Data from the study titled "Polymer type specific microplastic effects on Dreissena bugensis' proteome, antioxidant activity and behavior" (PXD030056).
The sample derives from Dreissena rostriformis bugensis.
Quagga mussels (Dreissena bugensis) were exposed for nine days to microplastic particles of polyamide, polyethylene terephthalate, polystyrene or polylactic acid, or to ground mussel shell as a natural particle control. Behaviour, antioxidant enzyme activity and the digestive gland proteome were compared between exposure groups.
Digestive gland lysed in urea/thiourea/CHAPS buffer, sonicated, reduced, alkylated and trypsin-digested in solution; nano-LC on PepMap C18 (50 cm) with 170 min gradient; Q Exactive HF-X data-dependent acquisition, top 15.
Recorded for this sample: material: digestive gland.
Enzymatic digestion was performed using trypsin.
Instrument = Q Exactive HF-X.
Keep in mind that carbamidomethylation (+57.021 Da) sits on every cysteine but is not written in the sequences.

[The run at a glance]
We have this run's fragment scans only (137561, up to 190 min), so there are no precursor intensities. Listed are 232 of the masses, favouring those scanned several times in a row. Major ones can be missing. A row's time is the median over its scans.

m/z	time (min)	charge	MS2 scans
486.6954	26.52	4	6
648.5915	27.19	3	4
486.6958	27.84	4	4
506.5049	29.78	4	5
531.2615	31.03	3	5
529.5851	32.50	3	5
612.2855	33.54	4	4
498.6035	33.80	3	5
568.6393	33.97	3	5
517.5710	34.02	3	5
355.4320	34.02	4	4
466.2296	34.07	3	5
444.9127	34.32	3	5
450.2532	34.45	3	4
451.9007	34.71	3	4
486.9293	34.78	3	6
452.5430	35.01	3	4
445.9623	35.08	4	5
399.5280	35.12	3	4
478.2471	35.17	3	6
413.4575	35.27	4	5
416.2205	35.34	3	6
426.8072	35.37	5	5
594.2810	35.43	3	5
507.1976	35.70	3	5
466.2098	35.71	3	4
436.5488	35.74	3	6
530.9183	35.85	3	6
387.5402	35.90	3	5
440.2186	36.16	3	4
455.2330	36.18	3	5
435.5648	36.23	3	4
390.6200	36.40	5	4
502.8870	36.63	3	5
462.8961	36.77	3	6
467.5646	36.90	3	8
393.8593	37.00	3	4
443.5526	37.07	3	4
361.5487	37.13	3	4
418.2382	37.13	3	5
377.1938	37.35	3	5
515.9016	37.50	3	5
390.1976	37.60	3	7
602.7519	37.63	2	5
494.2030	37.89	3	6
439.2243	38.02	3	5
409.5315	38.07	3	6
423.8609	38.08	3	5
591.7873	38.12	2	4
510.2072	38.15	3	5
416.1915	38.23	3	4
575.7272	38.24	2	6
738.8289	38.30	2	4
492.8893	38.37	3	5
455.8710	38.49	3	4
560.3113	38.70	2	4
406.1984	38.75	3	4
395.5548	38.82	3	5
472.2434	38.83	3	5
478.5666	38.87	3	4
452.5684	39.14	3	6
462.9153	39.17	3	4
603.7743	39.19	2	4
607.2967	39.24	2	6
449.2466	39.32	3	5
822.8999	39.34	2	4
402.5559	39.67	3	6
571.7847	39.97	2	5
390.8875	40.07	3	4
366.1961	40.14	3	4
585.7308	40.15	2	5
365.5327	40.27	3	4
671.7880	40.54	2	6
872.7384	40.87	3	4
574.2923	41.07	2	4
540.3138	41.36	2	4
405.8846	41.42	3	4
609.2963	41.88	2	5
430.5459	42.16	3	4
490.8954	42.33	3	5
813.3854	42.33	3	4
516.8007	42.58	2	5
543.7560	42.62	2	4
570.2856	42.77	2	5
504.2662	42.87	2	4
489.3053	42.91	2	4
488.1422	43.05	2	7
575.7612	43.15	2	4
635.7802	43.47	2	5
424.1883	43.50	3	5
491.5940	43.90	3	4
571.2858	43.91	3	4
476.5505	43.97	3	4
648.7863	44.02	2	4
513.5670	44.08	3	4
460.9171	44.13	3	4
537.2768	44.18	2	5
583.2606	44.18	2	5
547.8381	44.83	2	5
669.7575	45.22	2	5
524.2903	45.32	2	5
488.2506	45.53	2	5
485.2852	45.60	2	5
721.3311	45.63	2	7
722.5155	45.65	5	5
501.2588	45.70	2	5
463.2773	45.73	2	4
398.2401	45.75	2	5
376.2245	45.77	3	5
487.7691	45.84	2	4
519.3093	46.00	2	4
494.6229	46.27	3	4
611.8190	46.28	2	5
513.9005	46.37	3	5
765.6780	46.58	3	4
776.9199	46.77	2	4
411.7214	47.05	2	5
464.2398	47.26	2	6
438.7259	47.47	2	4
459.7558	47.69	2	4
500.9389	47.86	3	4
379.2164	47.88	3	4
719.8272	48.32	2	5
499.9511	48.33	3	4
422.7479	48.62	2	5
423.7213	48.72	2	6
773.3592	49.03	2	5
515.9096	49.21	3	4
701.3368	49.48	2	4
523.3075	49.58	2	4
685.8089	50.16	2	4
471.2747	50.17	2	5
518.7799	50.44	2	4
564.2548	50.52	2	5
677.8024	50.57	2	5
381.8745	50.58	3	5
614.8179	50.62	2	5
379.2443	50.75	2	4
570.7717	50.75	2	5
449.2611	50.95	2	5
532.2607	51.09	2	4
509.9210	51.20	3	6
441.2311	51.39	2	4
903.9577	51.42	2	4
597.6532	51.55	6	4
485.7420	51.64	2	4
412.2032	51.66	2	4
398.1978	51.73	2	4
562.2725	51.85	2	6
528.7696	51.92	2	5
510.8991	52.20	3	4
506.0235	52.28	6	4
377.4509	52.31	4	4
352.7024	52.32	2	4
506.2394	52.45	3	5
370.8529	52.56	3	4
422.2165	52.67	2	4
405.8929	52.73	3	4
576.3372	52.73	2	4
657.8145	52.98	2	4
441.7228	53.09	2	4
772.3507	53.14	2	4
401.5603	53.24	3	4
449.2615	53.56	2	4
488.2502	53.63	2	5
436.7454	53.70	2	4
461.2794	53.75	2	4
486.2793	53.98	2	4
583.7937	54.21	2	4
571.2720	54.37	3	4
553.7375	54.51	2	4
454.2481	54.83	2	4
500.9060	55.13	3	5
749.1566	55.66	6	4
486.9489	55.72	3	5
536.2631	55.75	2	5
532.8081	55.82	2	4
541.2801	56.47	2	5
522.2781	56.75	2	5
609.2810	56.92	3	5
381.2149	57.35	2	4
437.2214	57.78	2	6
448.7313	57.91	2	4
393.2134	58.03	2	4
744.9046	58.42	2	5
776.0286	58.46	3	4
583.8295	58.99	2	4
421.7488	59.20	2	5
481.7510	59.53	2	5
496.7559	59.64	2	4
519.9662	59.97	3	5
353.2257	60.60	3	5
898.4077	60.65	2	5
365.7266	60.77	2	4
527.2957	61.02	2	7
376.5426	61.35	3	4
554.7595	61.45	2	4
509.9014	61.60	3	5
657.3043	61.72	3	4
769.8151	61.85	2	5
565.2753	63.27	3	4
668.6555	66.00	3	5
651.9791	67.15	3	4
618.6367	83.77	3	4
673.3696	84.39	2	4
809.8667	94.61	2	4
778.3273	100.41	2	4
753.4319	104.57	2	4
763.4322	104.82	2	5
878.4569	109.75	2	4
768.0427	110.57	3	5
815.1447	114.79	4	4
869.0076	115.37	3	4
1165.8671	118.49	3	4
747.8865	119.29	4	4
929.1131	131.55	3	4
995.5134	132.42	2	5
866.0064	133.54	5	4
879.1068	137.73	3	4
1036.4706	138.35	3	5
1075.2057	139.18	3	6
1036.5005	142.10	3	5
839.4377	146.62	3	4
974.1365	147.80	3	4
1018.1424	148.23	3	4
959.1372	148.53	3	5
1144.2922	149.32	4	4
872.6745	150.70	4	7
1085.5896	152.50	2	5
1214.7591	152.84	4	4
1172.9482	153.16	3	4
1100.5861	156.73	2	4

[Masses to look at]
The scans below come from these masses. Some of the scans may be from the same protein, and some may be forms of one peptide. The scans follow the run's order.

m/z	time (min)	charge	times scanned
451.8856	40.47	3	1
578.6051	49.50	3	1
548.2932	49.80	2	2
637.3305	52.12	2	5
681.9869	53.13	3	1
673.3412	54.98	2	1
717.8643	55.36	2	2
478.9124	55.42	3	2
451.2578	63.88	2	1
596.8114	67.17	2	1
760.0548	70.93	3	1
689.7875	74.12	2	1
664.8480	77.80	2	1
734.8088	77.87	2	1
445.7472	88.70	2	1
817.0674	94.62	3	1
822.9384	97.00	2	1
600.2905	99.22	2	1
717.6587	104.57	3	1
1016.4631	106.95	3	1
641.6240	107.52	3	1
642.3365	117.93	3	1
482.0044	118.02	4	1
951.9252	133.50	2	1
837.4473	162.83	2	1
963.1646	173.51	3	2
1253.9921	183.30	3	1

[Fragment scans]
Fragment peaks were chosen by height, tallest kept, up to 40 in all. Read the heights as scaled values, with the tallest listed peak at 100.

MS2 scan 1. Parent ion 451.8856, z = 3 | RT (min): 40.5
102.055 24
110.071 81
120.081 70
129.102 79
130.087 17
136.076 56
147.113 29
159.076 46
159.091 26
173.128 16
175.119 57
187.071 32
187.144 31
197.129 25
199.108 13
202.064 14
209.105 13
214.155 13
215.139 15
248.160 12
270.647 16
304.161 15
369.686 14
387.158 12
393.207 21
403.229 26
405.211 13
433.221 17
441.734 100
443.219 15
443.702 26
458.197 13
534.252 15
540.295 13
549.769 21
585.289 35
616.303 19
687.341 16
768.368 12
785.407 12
Candidates, best first:
1. WAHQSGFHVER [highly likely]
From: Isoleucine--tRNA ligase, cytoplasmic (DPMN_005150, A0A9D4MP44, Dreissena polymorpha)
Fragment annotation: {"110.071": "immonium H", "120.081": "immonium F", "175.119": "y1", "159.091": "immonium W", "403.229": "y3", "102.055": "immonium E", "270.647": "y4++", "304.161": "y2"}

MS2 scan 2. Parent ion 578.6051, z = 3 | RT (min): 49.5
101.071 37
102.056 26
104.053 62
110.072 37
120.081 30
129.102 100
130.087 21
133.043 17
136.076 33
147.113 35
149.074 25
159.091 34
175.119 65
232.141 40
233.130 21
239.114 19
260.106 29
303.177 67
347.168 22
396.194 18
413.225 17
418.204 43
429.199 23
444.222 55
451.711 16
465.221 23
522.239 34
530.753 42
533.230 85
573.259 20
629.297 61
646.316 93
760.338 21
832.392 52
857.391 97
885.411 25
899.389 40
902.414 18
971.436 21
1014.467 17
Candidates, best first:
1. ARKECEQWLDDAGR [almost certain]
From: Uncharacterized protein (DPMN_026950, A0A9D4RET4, Dreissena polymorpha)
Fragment annotation: {"646.316": "y6", "533.230": "y5", "303.177": "y3", "175.119": "y1", "832.392": "y7", "418.204": "y4", "232.141": "y2", "101.071": "immonium Q", "159.091": "immonium W", "102.056": "immonium E", "902.414": "b7", "133.043": "immonium C(cam)", "451.711": "b7++"}

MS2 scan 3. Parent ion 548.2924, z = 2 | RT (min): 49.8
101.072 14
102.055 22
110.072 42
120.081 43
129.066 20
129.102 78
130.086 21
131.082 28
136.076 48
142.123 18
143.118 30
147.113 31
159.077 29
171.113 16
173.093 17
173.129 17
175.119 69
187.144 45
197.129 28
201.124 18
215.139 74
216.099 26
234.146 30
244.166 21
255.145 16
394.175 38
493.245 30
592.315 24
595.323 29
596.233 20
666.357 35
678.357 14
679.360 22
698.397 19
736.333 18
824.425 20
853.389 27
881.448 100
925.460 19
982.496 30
Candidates, best first:
1. LTGGTASAYVR [almost certain]
From: Uncharacterized protein (DPMN_177718, A0A9D4EDT3, Dreissena polymorpha)
Fragment annotation: {"881.448": "y9", "215.139": "b2", "175.119": "y1", "136.076": "immonium Y", "187.144": "a2", "666.357": "y6", "982.496": "y10", "595.323": "y5", "159.077": "int(TG)", "131.082": "int(TG-CO)", "197.129": "b2-H2O", "216.099": "int(TGG)", "244.166": "a3", "824.425": "y8", "173.093": "int(TA)"}

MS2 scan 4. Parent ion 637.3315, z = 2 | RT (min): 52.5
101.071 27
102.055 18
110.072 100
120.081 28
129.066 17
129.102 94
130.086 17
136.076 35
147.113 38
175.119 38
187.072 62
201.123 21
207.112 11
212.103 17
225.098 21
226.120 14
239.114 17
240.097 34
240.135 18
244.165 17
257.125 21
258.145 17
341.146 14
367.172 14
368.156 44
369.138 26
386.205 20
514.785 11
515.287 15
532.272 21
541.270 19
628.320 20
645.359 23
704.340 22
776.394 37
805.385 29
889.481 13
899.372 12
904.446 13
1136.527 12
Candidates, best first:
1. QQQIMLEQQK [almost certain]
From: SAP domain-containing protein (DPMN_095967, A0A9D4L8W3, Dreissena polymorpha)
Fragment annotation: {"129.102": "y1-H2O", "368.156": "b3-NH3", "147.113": "y1", "776.394": "y6", "240.097": "b2-NH3", "101.071": "a1", "645.359": "y5", "257.125": "b2", "532.272": "y4", "386.205": "y3-NH3", "628.320": "precursor-H2O++", "102.055": "immonium E", "130.086": "y1-NH3", "239.114": "b2-H2O", "258.145": "y2-NH3", "367.172": "b3-H2O", "889.481": "y7"}

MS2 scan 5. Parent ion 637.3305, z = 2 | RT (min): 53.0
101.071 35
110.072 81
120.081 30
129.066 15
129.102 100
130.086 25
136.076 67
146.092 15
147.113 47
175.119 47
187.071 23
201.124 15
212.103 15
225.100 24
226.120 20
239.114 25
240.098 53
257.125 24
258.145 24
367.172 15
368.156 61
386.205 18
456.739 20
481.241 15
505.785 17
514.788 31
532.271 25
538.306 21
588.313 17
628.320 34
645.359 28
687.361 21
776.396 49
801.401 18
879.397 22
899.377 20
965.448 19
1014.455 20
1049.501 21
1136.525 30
The same precursor as scan 4 and at about the same time. The peaks in common include that scan's b2, y1, y4, y5 and y6.
Candidates, best first:
1. QQQIMLEQQK [almost certain]
From: SAP domain-containing protein (DPMN_095967, A0A9D4L8W3, Dreissena polymorpha)
Fragment annotation: {"129.102": "y1-H2O", "368.156": "b3-NH3", "240.098": "b2-NH3", "776.396": "y6", "147.113": "y1", "101.071": "a1", "628.320": "precursor-H2O++", "645.359": "y5", "239.114": "b2-H2O", "532.271": "y4", "130.086": "y1-NH3", "257.125": "b2", "258.145": "y2-NH3", "386.205": "y3-NH3", "481.241": "b4-NH3", "367.172": "b3-H2O"}

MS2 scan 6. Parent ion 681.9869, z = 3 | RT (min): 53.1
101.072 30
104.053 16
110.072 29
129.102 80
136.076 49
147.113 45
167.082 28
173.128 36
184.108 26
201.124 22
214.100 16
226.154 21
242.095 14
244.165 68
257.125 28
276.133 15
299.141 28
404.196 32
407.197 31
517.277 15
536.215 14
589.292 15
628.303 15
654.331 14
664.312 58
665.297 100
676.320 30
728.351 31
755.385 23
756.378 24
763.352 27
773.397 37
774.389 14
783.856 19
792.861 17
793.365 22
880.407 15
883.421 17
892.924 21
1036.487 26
Candidates, best first:
1. QMSIEAEEDKQTHLCPK [almost certain]
From: Uncharacterized protein (DPMN_177718, A0A9D4EDT3, Dreissena polymorpha)
Fragment annotation: {"129.102": "y1-H2O", "244.165": "y2", "147.113": "y1", "404.196": "y3", "728.351": "y12++", "676.320": "precursor-NH3+++", "101.072": "a1", "110.072": "immonium H", "755.385": "y6", "793.365": "y13++ M+1", "892.924": "y15++", "226.154": "y2-H2O", "783.856": "y13-H2O++", "792.861": "y13++", "104.053": "immonium M", "517.277": "y4", "628.303": "y10++", "242.095": "b2-H2O", "654.331": "y5"}

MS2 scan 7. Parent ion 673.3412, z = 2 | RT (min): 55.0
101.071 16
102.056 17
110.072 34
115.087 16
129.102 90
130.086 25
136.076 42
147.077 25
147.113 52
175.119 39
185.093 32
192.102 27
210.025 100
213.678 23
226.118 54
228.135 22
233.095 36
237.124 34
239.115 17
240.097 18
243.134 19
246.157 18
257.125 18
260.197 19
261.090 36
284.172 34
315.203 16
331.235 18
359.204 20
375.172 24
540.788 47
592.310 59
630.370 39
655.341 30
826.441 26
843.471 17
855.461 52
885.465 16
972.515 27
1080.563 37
Candidates, best first:
1. EMLEQQQQAIK [almost certain]
From: SAP domain-containing protein (DPMN_095967, A0A9D4L8W3, Dreissena polymorpha)
Fragment annotation: {"129.102": "y1-H2O", "147.113": "y1", "261.090": "b2", "233.095": "a2", "972.515": "y8", "826.441": "y7-NH3", "130.086": "y1-NH3", "260.197": "y2", "331.235": "y3", "843.471": "y7", "102.056": "a1", "101.071": "immonium Q"}

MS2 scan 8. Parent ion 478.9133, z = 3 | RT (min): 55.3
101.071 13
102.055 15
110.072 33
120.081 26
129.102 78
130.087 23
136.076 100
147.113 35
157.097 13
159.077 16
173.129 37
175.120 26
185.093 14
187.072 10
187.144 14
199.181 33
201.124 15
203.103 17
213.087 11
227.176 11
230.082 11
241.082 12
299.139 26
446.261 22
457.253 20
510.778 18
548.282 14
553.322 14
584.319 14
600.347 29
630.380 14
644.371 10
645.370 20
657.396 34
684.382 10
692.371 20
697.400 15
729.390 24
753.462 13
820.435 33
Candidates, best first:
1. EEGVSLQYRPEK [highly likely]
From: Isoleucine--tRNA ligase, cytoplasmic (DPMN_005150, A0A9D4MP44, Dreissena polymorpha)
Fragment annotation: {"136.076": "immonium Y", "129.102": "y1-H2O", "147.113": "y1", "820.435": "y6", "130.087": "y1-NH3", "692.371": "y5", "510.778": "y8++", "102.055": "a1", "101.071": "immonium Q", "241.082": "b2-H2O"}

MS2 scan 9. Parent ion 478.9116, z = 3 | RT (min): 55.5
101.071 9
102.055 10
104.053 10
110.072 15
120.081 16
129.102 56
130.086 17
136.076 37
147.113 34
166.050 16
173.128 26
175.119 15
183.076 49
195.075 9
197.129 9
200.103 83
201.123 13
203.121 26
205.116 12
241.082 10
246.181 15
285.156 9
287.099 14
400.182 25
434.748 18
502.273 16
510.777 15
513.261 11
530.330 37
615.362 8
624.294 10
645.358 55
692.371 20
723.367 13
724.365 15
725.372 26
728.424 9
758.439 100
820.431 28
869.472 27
Same precursor as scan 8 and at about the same time. The peaks in common include that scan's y1, y5, y6 and y8++.
Candidates, best first:
1. EEGVSLQYRPEK [highly likely]
From: Isoleucine--tRNA ligase, cytoplasmic (DPMN_005150, A0A9D4MP44, Dreissena polymorpha)
Fragment annotation: {"129.102": "y1-H2O", "136.076": "immonium Y", "147.113": "y1", "820.431": "y6", "692.371": "y5", "130.086": "y1-NH3", "502.273": "y8-NH3++", "510.777": "y8++", "241.082": "b2-H2O", "102.055": "a1", "101.071": "immonium Q"}

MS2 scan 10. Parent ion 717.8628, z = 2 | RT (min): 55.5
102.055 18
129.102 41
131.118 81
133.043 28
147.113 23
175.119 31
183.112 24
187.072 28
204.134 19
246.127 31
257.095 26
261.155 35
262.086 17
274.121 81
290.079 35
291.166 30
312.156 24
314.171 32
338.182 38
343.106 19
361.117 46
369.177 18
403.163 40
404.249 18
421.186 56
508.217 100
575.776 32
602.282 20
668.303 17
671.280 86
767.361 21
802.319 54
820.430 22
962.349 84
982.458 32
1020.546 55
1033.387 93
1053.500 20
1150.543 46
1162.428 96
Candidates, best first:
1. EEGVSLQYRPEK [highly likely]
From: Isoleucine--tRNA ligase, cytoplasmic (DPMN_005150, A0A9D4MP44, Dreissena polymorpha)
Fragment annotation: {"1020.546": "y8", "129.102": "y1-H2O", "147.113": "y1", "820.430": "y6", "102.055": "a1"}

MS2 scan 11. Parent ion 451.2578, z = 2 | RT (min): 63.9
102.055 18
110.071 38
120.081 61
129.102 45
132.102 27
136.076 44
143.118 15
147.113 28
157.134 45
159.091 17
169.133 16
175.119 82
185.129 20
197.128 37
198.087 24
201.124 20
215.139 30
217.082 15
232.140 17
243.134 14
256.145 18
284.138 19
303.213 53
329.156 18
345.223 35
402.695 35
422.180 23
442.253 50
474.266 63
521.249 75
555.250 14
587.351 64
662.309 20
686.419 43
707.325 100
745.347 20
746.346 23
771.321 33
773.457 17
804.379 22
Candidates, best first:
1. QSVIELGR [almost certain]
From: Isoleucine--tRNA ligase, cytoplasmic (DPMN_005150, A0A9D4MP44, Dreissena polymorpha)
Fragment annotation: {"175.119": "y1", "587.351": "y5", "474.266": "y4", "442.253": "precursor-H2O++", "686.419": "y6", "345.223": "y3", "198.087": "b2-H2O", "102.055": "immonium E", "773.457": "y7", "232.140": "y2"}

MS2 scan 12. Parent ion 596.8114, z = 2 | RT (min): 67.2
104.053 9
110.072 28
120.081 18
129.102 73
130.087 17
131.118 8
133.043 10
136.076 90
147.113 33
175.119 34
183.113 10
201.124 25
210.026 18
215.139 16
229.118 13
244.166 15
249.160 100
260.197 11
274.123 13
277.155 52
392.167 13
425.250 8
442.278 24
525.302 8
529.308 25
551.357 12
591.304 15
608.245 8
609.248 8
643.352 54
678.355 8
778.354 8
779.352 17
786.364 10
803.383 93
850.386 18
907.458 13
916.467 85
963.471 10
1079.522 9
Candidates, best first:
1. LYLCNSPAVR [almost certain]
From: Isoleucine--tRNA ligase, cytoplasmic (DPMN_005150, A0A9D4MP44, Dreissena polymorpha)
Fragment annotation: {"249.160": "a2", "803.383": "y7", "136.076": "immonium Y", "916.467": "y8", "643.352": "y6", "277.155": "b2", "175.119": "y1", "529.308": "y5", "442.278": "y4", "274.123": "int(LC)", "133.043": "immonium C(cam)", "1079.522": "y9", "425.250": "y4-NH3"}

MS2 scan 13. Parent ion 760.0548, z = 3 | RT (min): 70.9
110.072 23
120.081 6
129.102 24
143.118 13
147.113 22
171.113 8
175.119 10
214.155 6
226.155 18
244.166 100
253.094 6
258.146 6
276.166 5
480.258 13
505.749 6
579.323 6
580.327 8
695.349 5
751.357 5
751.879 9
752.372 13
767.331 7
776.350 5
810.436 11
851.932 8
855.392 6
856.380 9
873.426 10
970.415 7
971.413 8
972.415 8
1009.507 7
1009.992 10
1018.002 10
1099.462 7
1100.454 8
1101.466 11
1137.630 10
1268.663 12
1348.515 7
Candidates, best first:
1. QLVTRPDVVEMHDVTAQDPK [highly likely]
From: SAP domain-containing protein (DPMN_095967, A0A9D4L8W3, Dreissena polymorpha)
Fragment annotation: {"244.166": "y2", "129.102": "y1-H2O", "110.072": "immonium H", "147.113": "y1", "226.155": "y2-H2O", "752.372": "b13-NH3++", "1268.663": "b11", "810.436": "b7", "1018.002": "b18++", "1009.992": "y18-H2O++", "873.426": "y8", "1137.630": "b10", "751.879": "b13-H2O++", "851.932": "b15-H2O++", "214.155": "a2", "505.749": "y9++", "253.094": "int(HD)"}

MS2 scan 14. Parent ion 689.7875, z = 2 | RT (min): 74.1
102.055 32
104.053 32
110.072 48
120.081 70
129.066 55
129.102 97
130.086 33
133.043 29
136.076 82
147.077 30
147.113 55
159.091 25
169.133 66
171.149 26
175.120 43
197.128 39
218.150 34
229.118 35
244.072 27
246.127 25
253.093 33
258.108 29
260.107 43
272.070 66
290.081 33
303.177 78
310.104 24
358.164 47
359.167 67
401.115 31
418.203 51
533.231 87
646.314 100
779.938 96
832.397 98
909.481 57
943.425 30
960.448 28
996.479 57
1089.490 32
Relative to scan 2, the neutral mass is about 355.23 Da lighter. Recurring here: scan 2's y1, y3, y4, y5, y6 and y7.
Candidates, best first:
1. ECEQWLDDAGR [almost certain]
From: Uncharacterized protein (DPMN_026950, A0A9D4RET4, Dreissena polymorpha)
Fragment annotation: {"646.314": "y6", "832.397": "y7", "533.231": "y5", "303.177": "y3", "272.070": "b2-H2O", "418.203": "y4", "175.120": "y1", "290.081": "b2", "102.055": "a1", "1089.490": "y9", "401.115": "b3-H2O", "943.425": "y8-NH3", "133.043": "immonium C(cam)", "960.448": "y8", "159.091": "immonium W"}

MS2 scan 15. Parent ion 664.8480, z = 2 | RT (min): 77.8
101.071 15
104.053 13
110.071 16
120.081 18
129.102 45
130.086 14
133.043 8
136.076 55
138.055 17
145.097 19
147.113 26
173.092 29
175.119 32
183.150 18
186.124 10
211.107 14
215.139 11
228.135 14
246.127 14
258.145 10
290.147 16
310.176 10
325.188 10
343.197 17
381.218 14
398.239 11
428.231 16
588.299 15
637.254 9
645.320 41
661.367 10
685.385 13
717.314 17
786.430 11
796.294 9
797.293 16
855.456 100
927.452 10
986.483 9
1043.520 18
Candidates, best first:
1. TALGMPIGPQSEK [almost certain]
From: SAP domain-containing protein (DPMN_095967, A0A9D4L8W3, Dreissena polymorpha)
Fragment annotation: {"855.456": "y8", "129.102": "y1-H2O", "645.320": "y6", "173.092": "b2", "147.113": "y1", "145.097": "a2", "1043.520": "y10", "343.197": "b4", "428.231": "y8++", "588.299": "y5", "101.071": "immonium Q", "130.086": "y1-NH3", "104.053": "immonium M", "325.188": "b4-H2O", "258.145": "y2-H2O"}

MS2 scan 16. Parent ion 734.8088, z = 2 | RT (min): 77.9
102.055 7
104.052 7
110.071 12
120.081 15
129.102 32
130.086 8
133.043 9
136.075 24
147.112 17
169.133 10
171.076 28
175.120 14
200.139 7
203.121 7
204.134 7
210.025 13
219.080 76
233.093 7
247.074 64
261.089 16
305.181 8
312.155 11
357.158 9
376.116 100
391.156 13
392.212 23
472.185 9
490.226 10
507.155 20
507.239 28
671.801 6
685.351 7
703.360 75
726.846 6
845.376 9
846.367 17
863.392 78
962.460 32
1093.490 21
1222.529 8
Candidates, best first:
1. DMEMVCPVDSTGK [almost certain]
From: Isoleucine--tRNA ligase, cytoplasmic (DPMN_005150, A0A9D4MP44, Dreissena polymorpha)
Fragment annotation: {"376.116": "b3", "863.392": "y8", "219.080": "a2", "703.360": "y7", "247.074": "b2", "129.102": "y1-H2O", "962.460": "y9", "507.239": "y5", "392.212": "y4", "1093.490": "y10", "507.155": "b4", "846.367": "y8-NH3", "147.112": "y1", "261.089": "int(ME)", "312.155": "int(PVD)", "133.043": "immonium C(cam)", "845.376": "y8-H2O", "357.158": "int(VCP)", "472.185": "int(CPVD)", "130.086": "y1-NH3", "1222.529": "y11", "305.181": "y3", "102.055": "immonium E", "233.093": "int(ME-CO)", "104.052": "immonium M", "204.134": "y2", "685.351": "y7-H2O"}

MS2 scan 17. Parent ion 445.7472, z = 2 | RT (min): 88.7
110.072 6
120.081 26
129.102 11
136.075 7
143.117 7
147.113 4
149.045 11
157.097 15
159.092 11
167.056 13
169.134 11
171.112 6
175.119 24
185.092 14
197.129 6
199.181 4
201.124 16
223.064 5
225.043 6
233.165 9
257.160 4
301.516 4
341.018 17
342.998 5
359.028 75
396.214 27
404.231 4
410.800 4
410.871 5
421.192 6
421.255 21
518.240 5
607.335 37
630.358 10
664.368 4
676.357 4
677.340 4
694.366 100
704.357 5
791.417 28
Candidates, best first:
1. VPSWFVR [almost certain]
From: Isoleucine--tRNA ligase, cytoplasmic (DPMN_005150, A0A9D4MP44, Dreissena polymorpha)
Fragment annotation: {"694.366": "y5", "607.335": "y4", "791.417": "y6", "396.214": "y6++", "120.081": "immonium F", "175.119": "y1", "421.255": "y3", "157.097": "int(PS-CO)", "185.092": "int(PS)", "169.134": "a2", "159.092": "immonium W", "197.129": "b2", "518.240": "int(PSWF)", "676.357": "y5-H2O", "677.340": "y5-NH3", "404.231": "y3-NH3", "257.160": "y2-NH3"}

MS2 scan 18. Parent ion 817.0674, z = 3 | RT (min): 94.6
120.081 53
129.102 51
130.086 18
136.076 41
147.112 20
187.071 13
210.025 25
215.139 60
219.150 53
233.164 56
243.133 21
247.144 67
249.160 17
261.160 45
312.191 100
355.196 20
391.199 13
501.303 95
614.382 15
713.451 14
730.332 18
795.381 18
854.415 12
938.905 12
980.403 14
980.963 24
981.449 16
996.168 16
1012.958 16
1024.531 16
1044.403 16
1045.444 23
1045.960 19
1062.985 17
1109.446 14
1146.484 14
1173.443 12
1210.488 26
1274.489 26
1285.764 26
Candidates, best first:
1. IEDSMDQGGETPALYQVIPEKK with an M+1 precursor [more likely than not]
2. IEDSMDQ[Deamidated]GGETPALYQVIPEKK [less likely]
A deamidated peptide is hard to tell from a heavier isotope of the unmodified one.
From: SAP domain-containing protein (DPMN_095967, A0A9D4L8W3, Dreissena polymorpha)
Fragment annotation (best match): {"501.303": "y4", "215.139": "a2", "129.102": "y1-H2O", "136.076": "immonium Y", "1285.764": "y11", "243.133": "b2", "355.196": "int(PEK)", "147.112": "y1", "130.086": "y1-NH3", "1044.403": "b10-H2O", "614.382": "y5", "713.451": "y6", "391.199": "int(YQV)"}

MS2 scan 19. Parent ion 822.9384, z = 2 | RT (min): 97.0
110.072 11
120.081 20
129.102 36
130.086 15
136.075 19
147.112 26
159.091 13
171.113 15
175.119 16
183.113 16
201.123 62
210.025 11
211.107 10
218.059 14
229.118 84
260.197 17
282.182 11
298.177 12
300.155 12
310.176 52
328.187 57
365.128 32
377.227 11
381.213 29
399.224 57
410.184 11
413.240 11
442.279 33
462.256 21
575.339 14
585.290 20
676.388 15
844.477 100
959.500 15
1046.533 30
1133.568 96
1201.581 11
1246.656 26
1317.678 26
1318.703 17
Candidates, best first: unknown

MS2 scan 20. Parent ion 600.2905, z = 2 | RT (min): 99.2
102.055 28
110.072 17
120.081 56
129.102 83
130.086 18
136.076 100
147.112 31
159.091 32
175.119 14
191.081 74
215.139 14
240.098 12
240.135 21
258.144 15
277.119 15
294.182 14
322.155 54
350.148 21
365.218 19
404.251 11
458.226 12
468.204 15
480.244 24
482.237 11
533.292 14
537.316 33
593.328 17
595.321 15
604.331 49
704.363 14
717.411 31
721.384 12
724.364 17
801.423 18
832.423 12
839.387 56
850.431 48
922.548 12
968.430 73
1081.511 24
Candidates, best first:
1. YWEQIDAFK [almost certain]
From: Isoleucine--tRNA ligase, cytoplasmic (DPMN_005150, A0A9D4MP44, Dreissena polymorpha)
Fragment annotation: {"136.076": "immonium Y", "129.102": "y1-H2O", "120.081": "immonium F", "322.155": "a2", "850.431": "y7", "159.091": "immonium W", "147.112": "y1", "102.055": "immonium E", "480.244": "y4", "350.148": "b2", "365.218": "y3", "130.086": "y1-NH3", "593.328": "y5", "704.363": "y6-NH3", "294.182": "y2", "721.384": "y6", "832.423": "y7-H2O"}

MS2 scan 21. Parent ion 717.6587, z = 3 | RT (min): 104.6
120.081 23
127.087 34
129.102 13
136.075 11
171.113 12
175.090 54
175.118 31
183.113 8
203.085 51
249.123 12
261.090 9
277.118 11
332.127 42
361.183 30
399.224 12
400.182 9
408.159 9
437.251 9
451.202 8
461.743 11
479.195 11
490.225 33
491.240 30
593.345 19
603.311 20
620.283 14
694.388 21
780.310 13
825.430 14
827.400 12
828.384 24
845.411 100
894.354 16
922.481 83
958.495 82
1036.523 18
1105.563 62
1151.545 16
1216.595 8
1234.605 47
Candidates, best first: unassigned

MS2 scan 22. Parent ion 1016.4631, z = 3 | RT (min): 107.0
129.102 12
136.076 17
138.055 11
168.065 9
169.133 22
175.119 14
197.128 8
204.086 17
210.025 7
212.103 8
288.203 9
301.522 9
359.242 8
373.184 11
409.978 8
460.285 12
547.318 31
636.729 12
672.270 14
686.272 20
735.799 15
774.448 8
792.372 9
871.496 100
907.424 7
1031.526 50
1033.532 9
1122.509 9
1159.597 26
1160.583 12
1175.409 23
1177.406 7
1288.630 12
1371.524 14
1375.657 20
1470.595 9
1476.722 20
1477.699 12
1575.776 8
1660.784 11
Candidates, best first:
1. DGYDCFKDCPVVVESEQCPTISTAIR with an M+1 precursor [about even]
From: Uncharacterized protein (DPMN_177718, A0A9D4EDT3, Dreissena polymorpha), if the peptide is right
Fragment annotation: {"547.318": "y5", "136.076": "immonium Y", "175.119": "y1", "460.285": "y4", "288.203": "y2", "359.242": "y3"}

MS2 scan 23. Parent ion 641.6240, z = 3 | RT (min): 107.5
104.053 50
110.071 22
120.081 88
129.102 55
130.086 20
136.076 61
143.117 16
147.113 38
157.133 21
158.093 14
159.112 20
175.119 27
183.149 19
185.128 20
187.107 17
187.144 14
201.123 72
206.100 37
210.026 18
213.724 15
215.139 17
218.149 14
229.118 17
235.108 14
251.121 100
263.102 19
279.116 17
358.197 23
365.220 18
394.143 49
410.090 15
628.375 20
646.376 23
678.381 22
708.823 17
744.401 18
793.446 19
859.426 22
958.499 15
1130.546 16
Candidates, best first:
1. MFDINGDGDVDHLEFAK [almost certain]
From: EF-hand domain-containing protein (DPMN_027016, A0A9D4LSB1, Dreissena polymorpha)
Fragment annotation: {"251.121": "a2", "120.081": "immonium F", "201.123": "y2-NH3", "129.102": "y1-H2O", "104.053": "immonium M", "394.143": "b3", "147.113": "y1", "859.426": "y7", "110.071": "immonium H", "130.086": "y1-NH3", "263.102": "int(FD)", "744.401": "y6", "365.220": "y3", "708.823": "y13++", "229.118": "int(DI)", "279.116": "b2", "1130.546": "y10", "958.499": "y8", "218.149": "y2", "235.108": "int(FD-CO)"}

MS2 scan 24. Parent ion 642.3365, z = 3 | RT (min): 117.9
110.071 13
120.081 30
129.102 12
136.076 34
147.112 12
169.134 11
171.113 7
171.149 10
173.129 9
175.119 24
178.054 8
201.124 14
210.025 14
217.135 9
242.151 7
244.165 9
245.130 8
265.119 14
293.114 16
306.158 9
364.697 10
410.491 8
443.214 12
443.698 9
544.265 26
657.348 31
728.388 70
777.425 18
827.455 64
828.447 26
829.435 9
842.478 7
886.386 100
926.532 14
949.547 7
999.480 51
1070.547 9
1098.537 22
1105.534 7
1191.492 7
Candidates, best first:
1. ELRDEGADIVVALTHMR [almost certain]
From: Uncharacterized protein (DPMN_177718, A0A9D4EDT3, Dreissena polymorpha)
Fragment annotation: {"886.386": "b8", "728.388": "y6", "827.455": "y7", "999.480": "b9", "657.348": "y5", "544.265": "y4", "175.119": "y1", "1098.537": "b10", "926.532": "y8", "110.071": "immonium H", "443.214": "y3", "364.697": "y6++", "443.698": "b8++", "1070.547": "a10", "306.158": "y2", "171.113": "int(VA)"}

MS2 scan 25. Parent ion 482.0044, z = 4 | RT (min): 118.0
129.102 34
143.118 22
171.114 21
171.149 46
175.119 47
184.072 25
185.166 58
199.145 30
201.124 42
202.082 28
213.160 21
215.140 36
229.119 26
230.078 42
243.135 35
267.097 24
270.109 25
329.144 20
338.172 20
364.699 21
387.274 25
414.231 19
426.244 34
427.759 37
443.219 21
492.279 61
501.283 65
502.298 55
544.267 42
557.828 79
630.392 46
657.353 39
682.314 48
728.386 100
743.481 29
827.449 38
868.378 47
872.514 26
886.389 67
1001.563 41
Same neutral mass as scan 24, in a different charge state and at about the same time. Shared peaks include scan 24's b8, y1, y3, y4, y5, y6, y6++ and y7.
Candidates, best first:
1. ELRDEGADIVVALTHMR [almost certain]
From: Uncharacterized protein (DPMN_177718, A0A9D4EDT3, Dreissena polymorpha)
Fragment annotation: {"728.386": "y6", "886.389": "b8", "682.314": "b6-H2O", "175.119": "y1", "868.378": "b8-H2O", "544.267": "y4", "657.353": "y5", "827.449": "y7", "215.140": "a2", "243.135": "b2", "443.219": "y3", "364.699": "y6++", "414.231": "y7++"}

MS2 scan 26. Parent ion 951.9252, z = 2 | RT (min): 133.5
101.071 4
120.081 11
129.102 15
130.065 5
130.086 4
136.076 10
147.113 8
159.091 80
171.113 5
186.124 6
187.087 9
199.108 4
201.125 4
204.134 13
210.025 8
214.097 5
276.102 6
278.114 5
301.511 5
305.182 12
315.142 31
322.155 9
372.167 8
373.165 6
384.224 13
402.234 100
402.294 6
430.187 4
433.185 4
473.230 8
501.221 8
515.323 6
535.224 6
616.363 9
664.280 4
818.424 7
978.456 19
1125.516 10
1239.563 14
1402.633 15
Candidates, best first:
1. AGWWYNFCSN[Deamidated]TLPTGK [almost certain]
From: Fibrinogen C-terminal domain-containing protein (DPMN_075027, A0A9D3YIT1, Dreissena polymorpha)
Fragment annotation: {"402.234": "y4", "159.091": "immonium W", "315.142": "b3", "978.456": "y9", "1402.633": "y12", "129.102": "y1-H2O", "1239.563": "y11", "384.224": "y4-H2O", "204.134": "y2", "305.182": "y3", "120.081": "immonium F", "136.076": "immonium Y", "1125.516": "y10", "616.363": "y6", "473.230": "a4", "501.221": "b4", "147.113": "y1", "818.424": "y8", "373.165": "int(WW)", "515.323": "y5", "186.124": "y2-H2O", "171.113": "int(PT-CO)", "278.114": "int(YN)", "101.071": "a2", "130.086": "y1-NH3", "664.280": "b5", "430.187": "int(GWW)", "199.108": "int(PT)"}

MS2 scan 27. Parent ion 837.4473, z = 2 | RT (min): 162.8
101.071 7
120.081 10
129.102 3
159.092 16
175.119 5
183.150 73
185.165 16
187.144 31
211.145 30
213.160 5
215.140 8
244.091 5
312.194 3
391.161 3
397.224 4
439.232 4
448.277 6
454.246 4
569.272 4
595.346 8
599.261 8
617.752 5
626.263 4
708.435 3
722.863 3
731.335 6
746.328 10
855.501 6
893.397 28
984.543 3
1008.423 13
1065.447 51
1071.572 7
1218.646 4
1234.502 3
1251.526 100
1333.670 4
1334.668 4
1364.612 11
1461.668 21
Candidates, best first:
1. VIQDFSEFIFSTIK [highly likely]
From: Isoleucine--tRNA ligase, cytoplasmic (DPMN_005150, A0A9D4MP44, Dreissena polymorpha)
Fragment annotation: {"185.165": "a2", "120.081": "immonium F", "595.346": "y5", "101.071": "immonium Q", "1071.572": "y9", "448.277": "y4", "855.501": "y7", "213.160": "b2", "1334.668": "y11 M+1", "1333.670": "y11", "1218.646": "y10", "984.543": "y8", "708.435": "y6", "129.102": "y1-H2O"}

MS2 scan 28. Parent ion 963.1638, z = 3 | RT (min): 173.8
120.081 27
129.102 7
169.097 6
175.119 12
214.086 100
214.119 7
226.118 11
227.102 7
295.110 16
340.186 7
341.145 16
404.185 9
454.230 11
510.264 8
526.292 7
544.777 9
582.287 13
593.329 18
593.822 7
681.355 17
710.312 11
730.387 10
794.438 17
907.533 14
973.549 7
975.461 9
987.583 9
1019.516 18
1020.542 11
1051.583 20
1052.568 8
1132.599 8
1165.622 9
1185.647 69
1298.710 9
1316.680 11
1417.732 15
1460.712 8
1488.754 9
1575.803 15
Candidates, best first:
1. TLHDENPLVLFSGDALNPSLM[Oxidation]SIFLK [about even]
From: Uncharacterized protein (DPMN_177718, A0A9D4EDT3, Dreissena polymorpha), if the peptide is right
Fragment annotation: {"120.081": "immonium F", "1051.583": "y9", "1019.516": "b9", "710.312": "b6", "987.583": "y9-CH4SO", "404.185": "b7++", "1165.622": "y10", "1132.599": "b10", "510.264": "b9++", "129.102": "y1-H2O", "526.292": "y9++"}
Probably mixed in: FM[Oxidation]PQDIQVILLSATMPDEVLEVTKR (3+, m/z 963.83): y1 175.119, b2 295.110, b8 975.461, y10 1185.647, y11 1316.680, y12 1417.732, y14 1575.803

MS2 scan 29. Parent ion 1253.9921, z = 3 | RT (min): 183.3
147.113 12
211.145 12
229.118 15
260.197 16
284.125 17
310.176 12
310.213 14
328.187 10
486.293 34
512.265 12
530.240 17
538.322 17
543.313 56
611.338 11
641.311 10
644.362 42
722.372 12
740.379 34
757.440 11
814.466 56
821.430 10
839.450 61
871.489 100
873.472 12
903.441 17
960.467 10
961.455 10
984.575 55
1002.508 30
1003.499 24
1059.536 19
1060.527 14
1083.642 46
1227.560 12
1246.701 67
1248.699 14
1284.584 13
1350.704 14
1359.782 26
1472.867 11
Candidates, best first: no confident match

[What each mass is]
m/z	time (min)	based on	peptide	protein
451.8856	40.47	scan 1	WAHQSGFHVER	Isoleucine--tRNA ligase, cytoplasmic (A0A9D4MP44)
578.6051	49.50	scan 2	ARKECEQWLDDAGR	Uncharacterized protein (A0A9D4RET4)
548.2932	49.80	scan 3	LTGGTASAYVR	Uncharacterized protein (A0A9D4EDT3)
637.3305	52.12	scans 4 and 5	QQQIMLEQQK	SAP domain-containing protein (A0A9D4L8W3)
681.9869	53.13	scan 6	QMSIEAEEDKQTHLCPK	Uncharacterized protein (A0A9D4EDT3)
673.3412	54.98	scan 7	EMLEQQQQAIK	SAP domain-containing protein (A0A9D4L8W3)
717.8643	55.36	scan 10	EEGVSLQYRPEK	Isoleucine--tRNA ligase, cytoplasmic (A0A9D4MP44)
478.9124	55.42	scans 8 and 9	EEGVSLQYRPEK	Isoleucine--tRNA ligase, cytoplasmic (A0A9D4MP44)
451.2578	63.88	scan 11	QSVIELGR	Isoleucine--tRNA ligase, cytoplasmic (A0A9D4MP44)
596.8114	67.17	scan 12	LYLCNSPAVR	Isoleucine--tRNA ligase, cytoplasmic (A0A9D4MP44)
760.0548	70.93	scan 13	QLVTRPDVVEMHDVTAQDPK	SAP domain-containing protein (A0A9D4L8W3)
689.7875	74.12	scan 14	ECEQWLDDAGR	Uncharacterized protein (A0A9D4RET4)
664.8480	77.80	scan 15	TALGMPIGPQSEK	SAP domain-containing protein (A0A9D4L8W3)
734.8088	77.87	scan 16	DMEMVCPVDSTGK	Isoleucine--tRNA ligase, cytoplasmic (A0A9D4MP44)
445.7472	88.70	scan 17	VPSWFVR	Isoleucine--tRNA ligase, cytoplasmic (A0A9D4MP44)
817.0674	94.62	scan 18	IEDSMDQGGETPALYQVIPEKK with an M+1 precursor (uncertain)	SAP domain-containing protein (A0A9D4L8W3)
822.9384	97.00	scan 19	unknown	-
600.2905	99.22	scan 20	YWEQIDAFK	Isoleucine--tRNA ligase, cytoplasmic (A0A9D4MP44)
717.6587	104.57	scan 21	unknown	-
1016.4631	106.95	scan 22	DGYDCFKDCPVVVESEQCPTISTAIR with an M+1 precursor (uncertain)	Uncharacterized protein (A0A9D4EDT3), if the peptide is right
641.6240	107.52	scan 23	MFDINGDGDVDHLEFAK	EF-hand domain-containing protein (A0A9D4LSB1)
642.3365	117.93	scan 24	ELRDEGADIVVALTHMR	Uncharacterized protein (A0A9D4EDT3)
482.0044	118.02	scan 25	ELRDEGADIVVALTHMR	Uncharacterized protein (A0A9D4EDT3)
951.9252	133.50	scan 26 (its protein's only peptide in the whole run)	AGWWYNFCSN[Deamidated]TLPTGK	Fibrinogen C-terminal domain-containing protein (A0A9D3YIT1) (rests on one peptide)
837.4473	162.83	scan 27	VIQDFSEFIFSTIK	Isoleucine--tRNA ligase, cytoplasmic (A0A9D4MP44)
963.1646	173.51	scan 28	TLHDENPLVLFSGDALNPSLM[Oxidation]SIFLK (uncertain)	Uncharacterized protein (A0A9D4EDT3), if the peptide is right
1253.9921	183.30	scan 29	unknown	-

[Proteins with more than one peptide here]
- Scans 1, 8, 9, 10, 11, 12, 16, 17, 20 and 27: 8 peptides of Isoleucine--tRNA ligase, cytoplasmic (DPMN_005150, A0A9D4MP44, Dreissena polymorpha). These scans cover residues 30-38, 80-90, 355-367, 422-428, 636-645, 684-695, 837-844 and 1032-1045 of its 1290 residues.
- Scans 2 and 14: 2 peptides of Uncharacterized protein (DPMN_026950, A0A9D4RET4, Dreissena polymorpha). These scans cover residues 161-174 of its 621 residues.
- Scans 3, 6, 24 and 25: 3 peptides of Uncharacterized protein (DPMN_177718, A0A9D4EDT3, Dreissena polymorpha). These scans cover residues 171-187 and 625-652 of its 724 residues. Scans 22 and 28 may belong here too.
- Scans 4, 5, 7, 13, 15 and 18: 5 peptides of SAP domain-containing protein (DPMN_095967, A0A9D4L8W3, Dreissena polymorpha). These scans cover residues 407-416, 419-429, 728-747, 876-888 and 1029-1050 of its 1155 residues.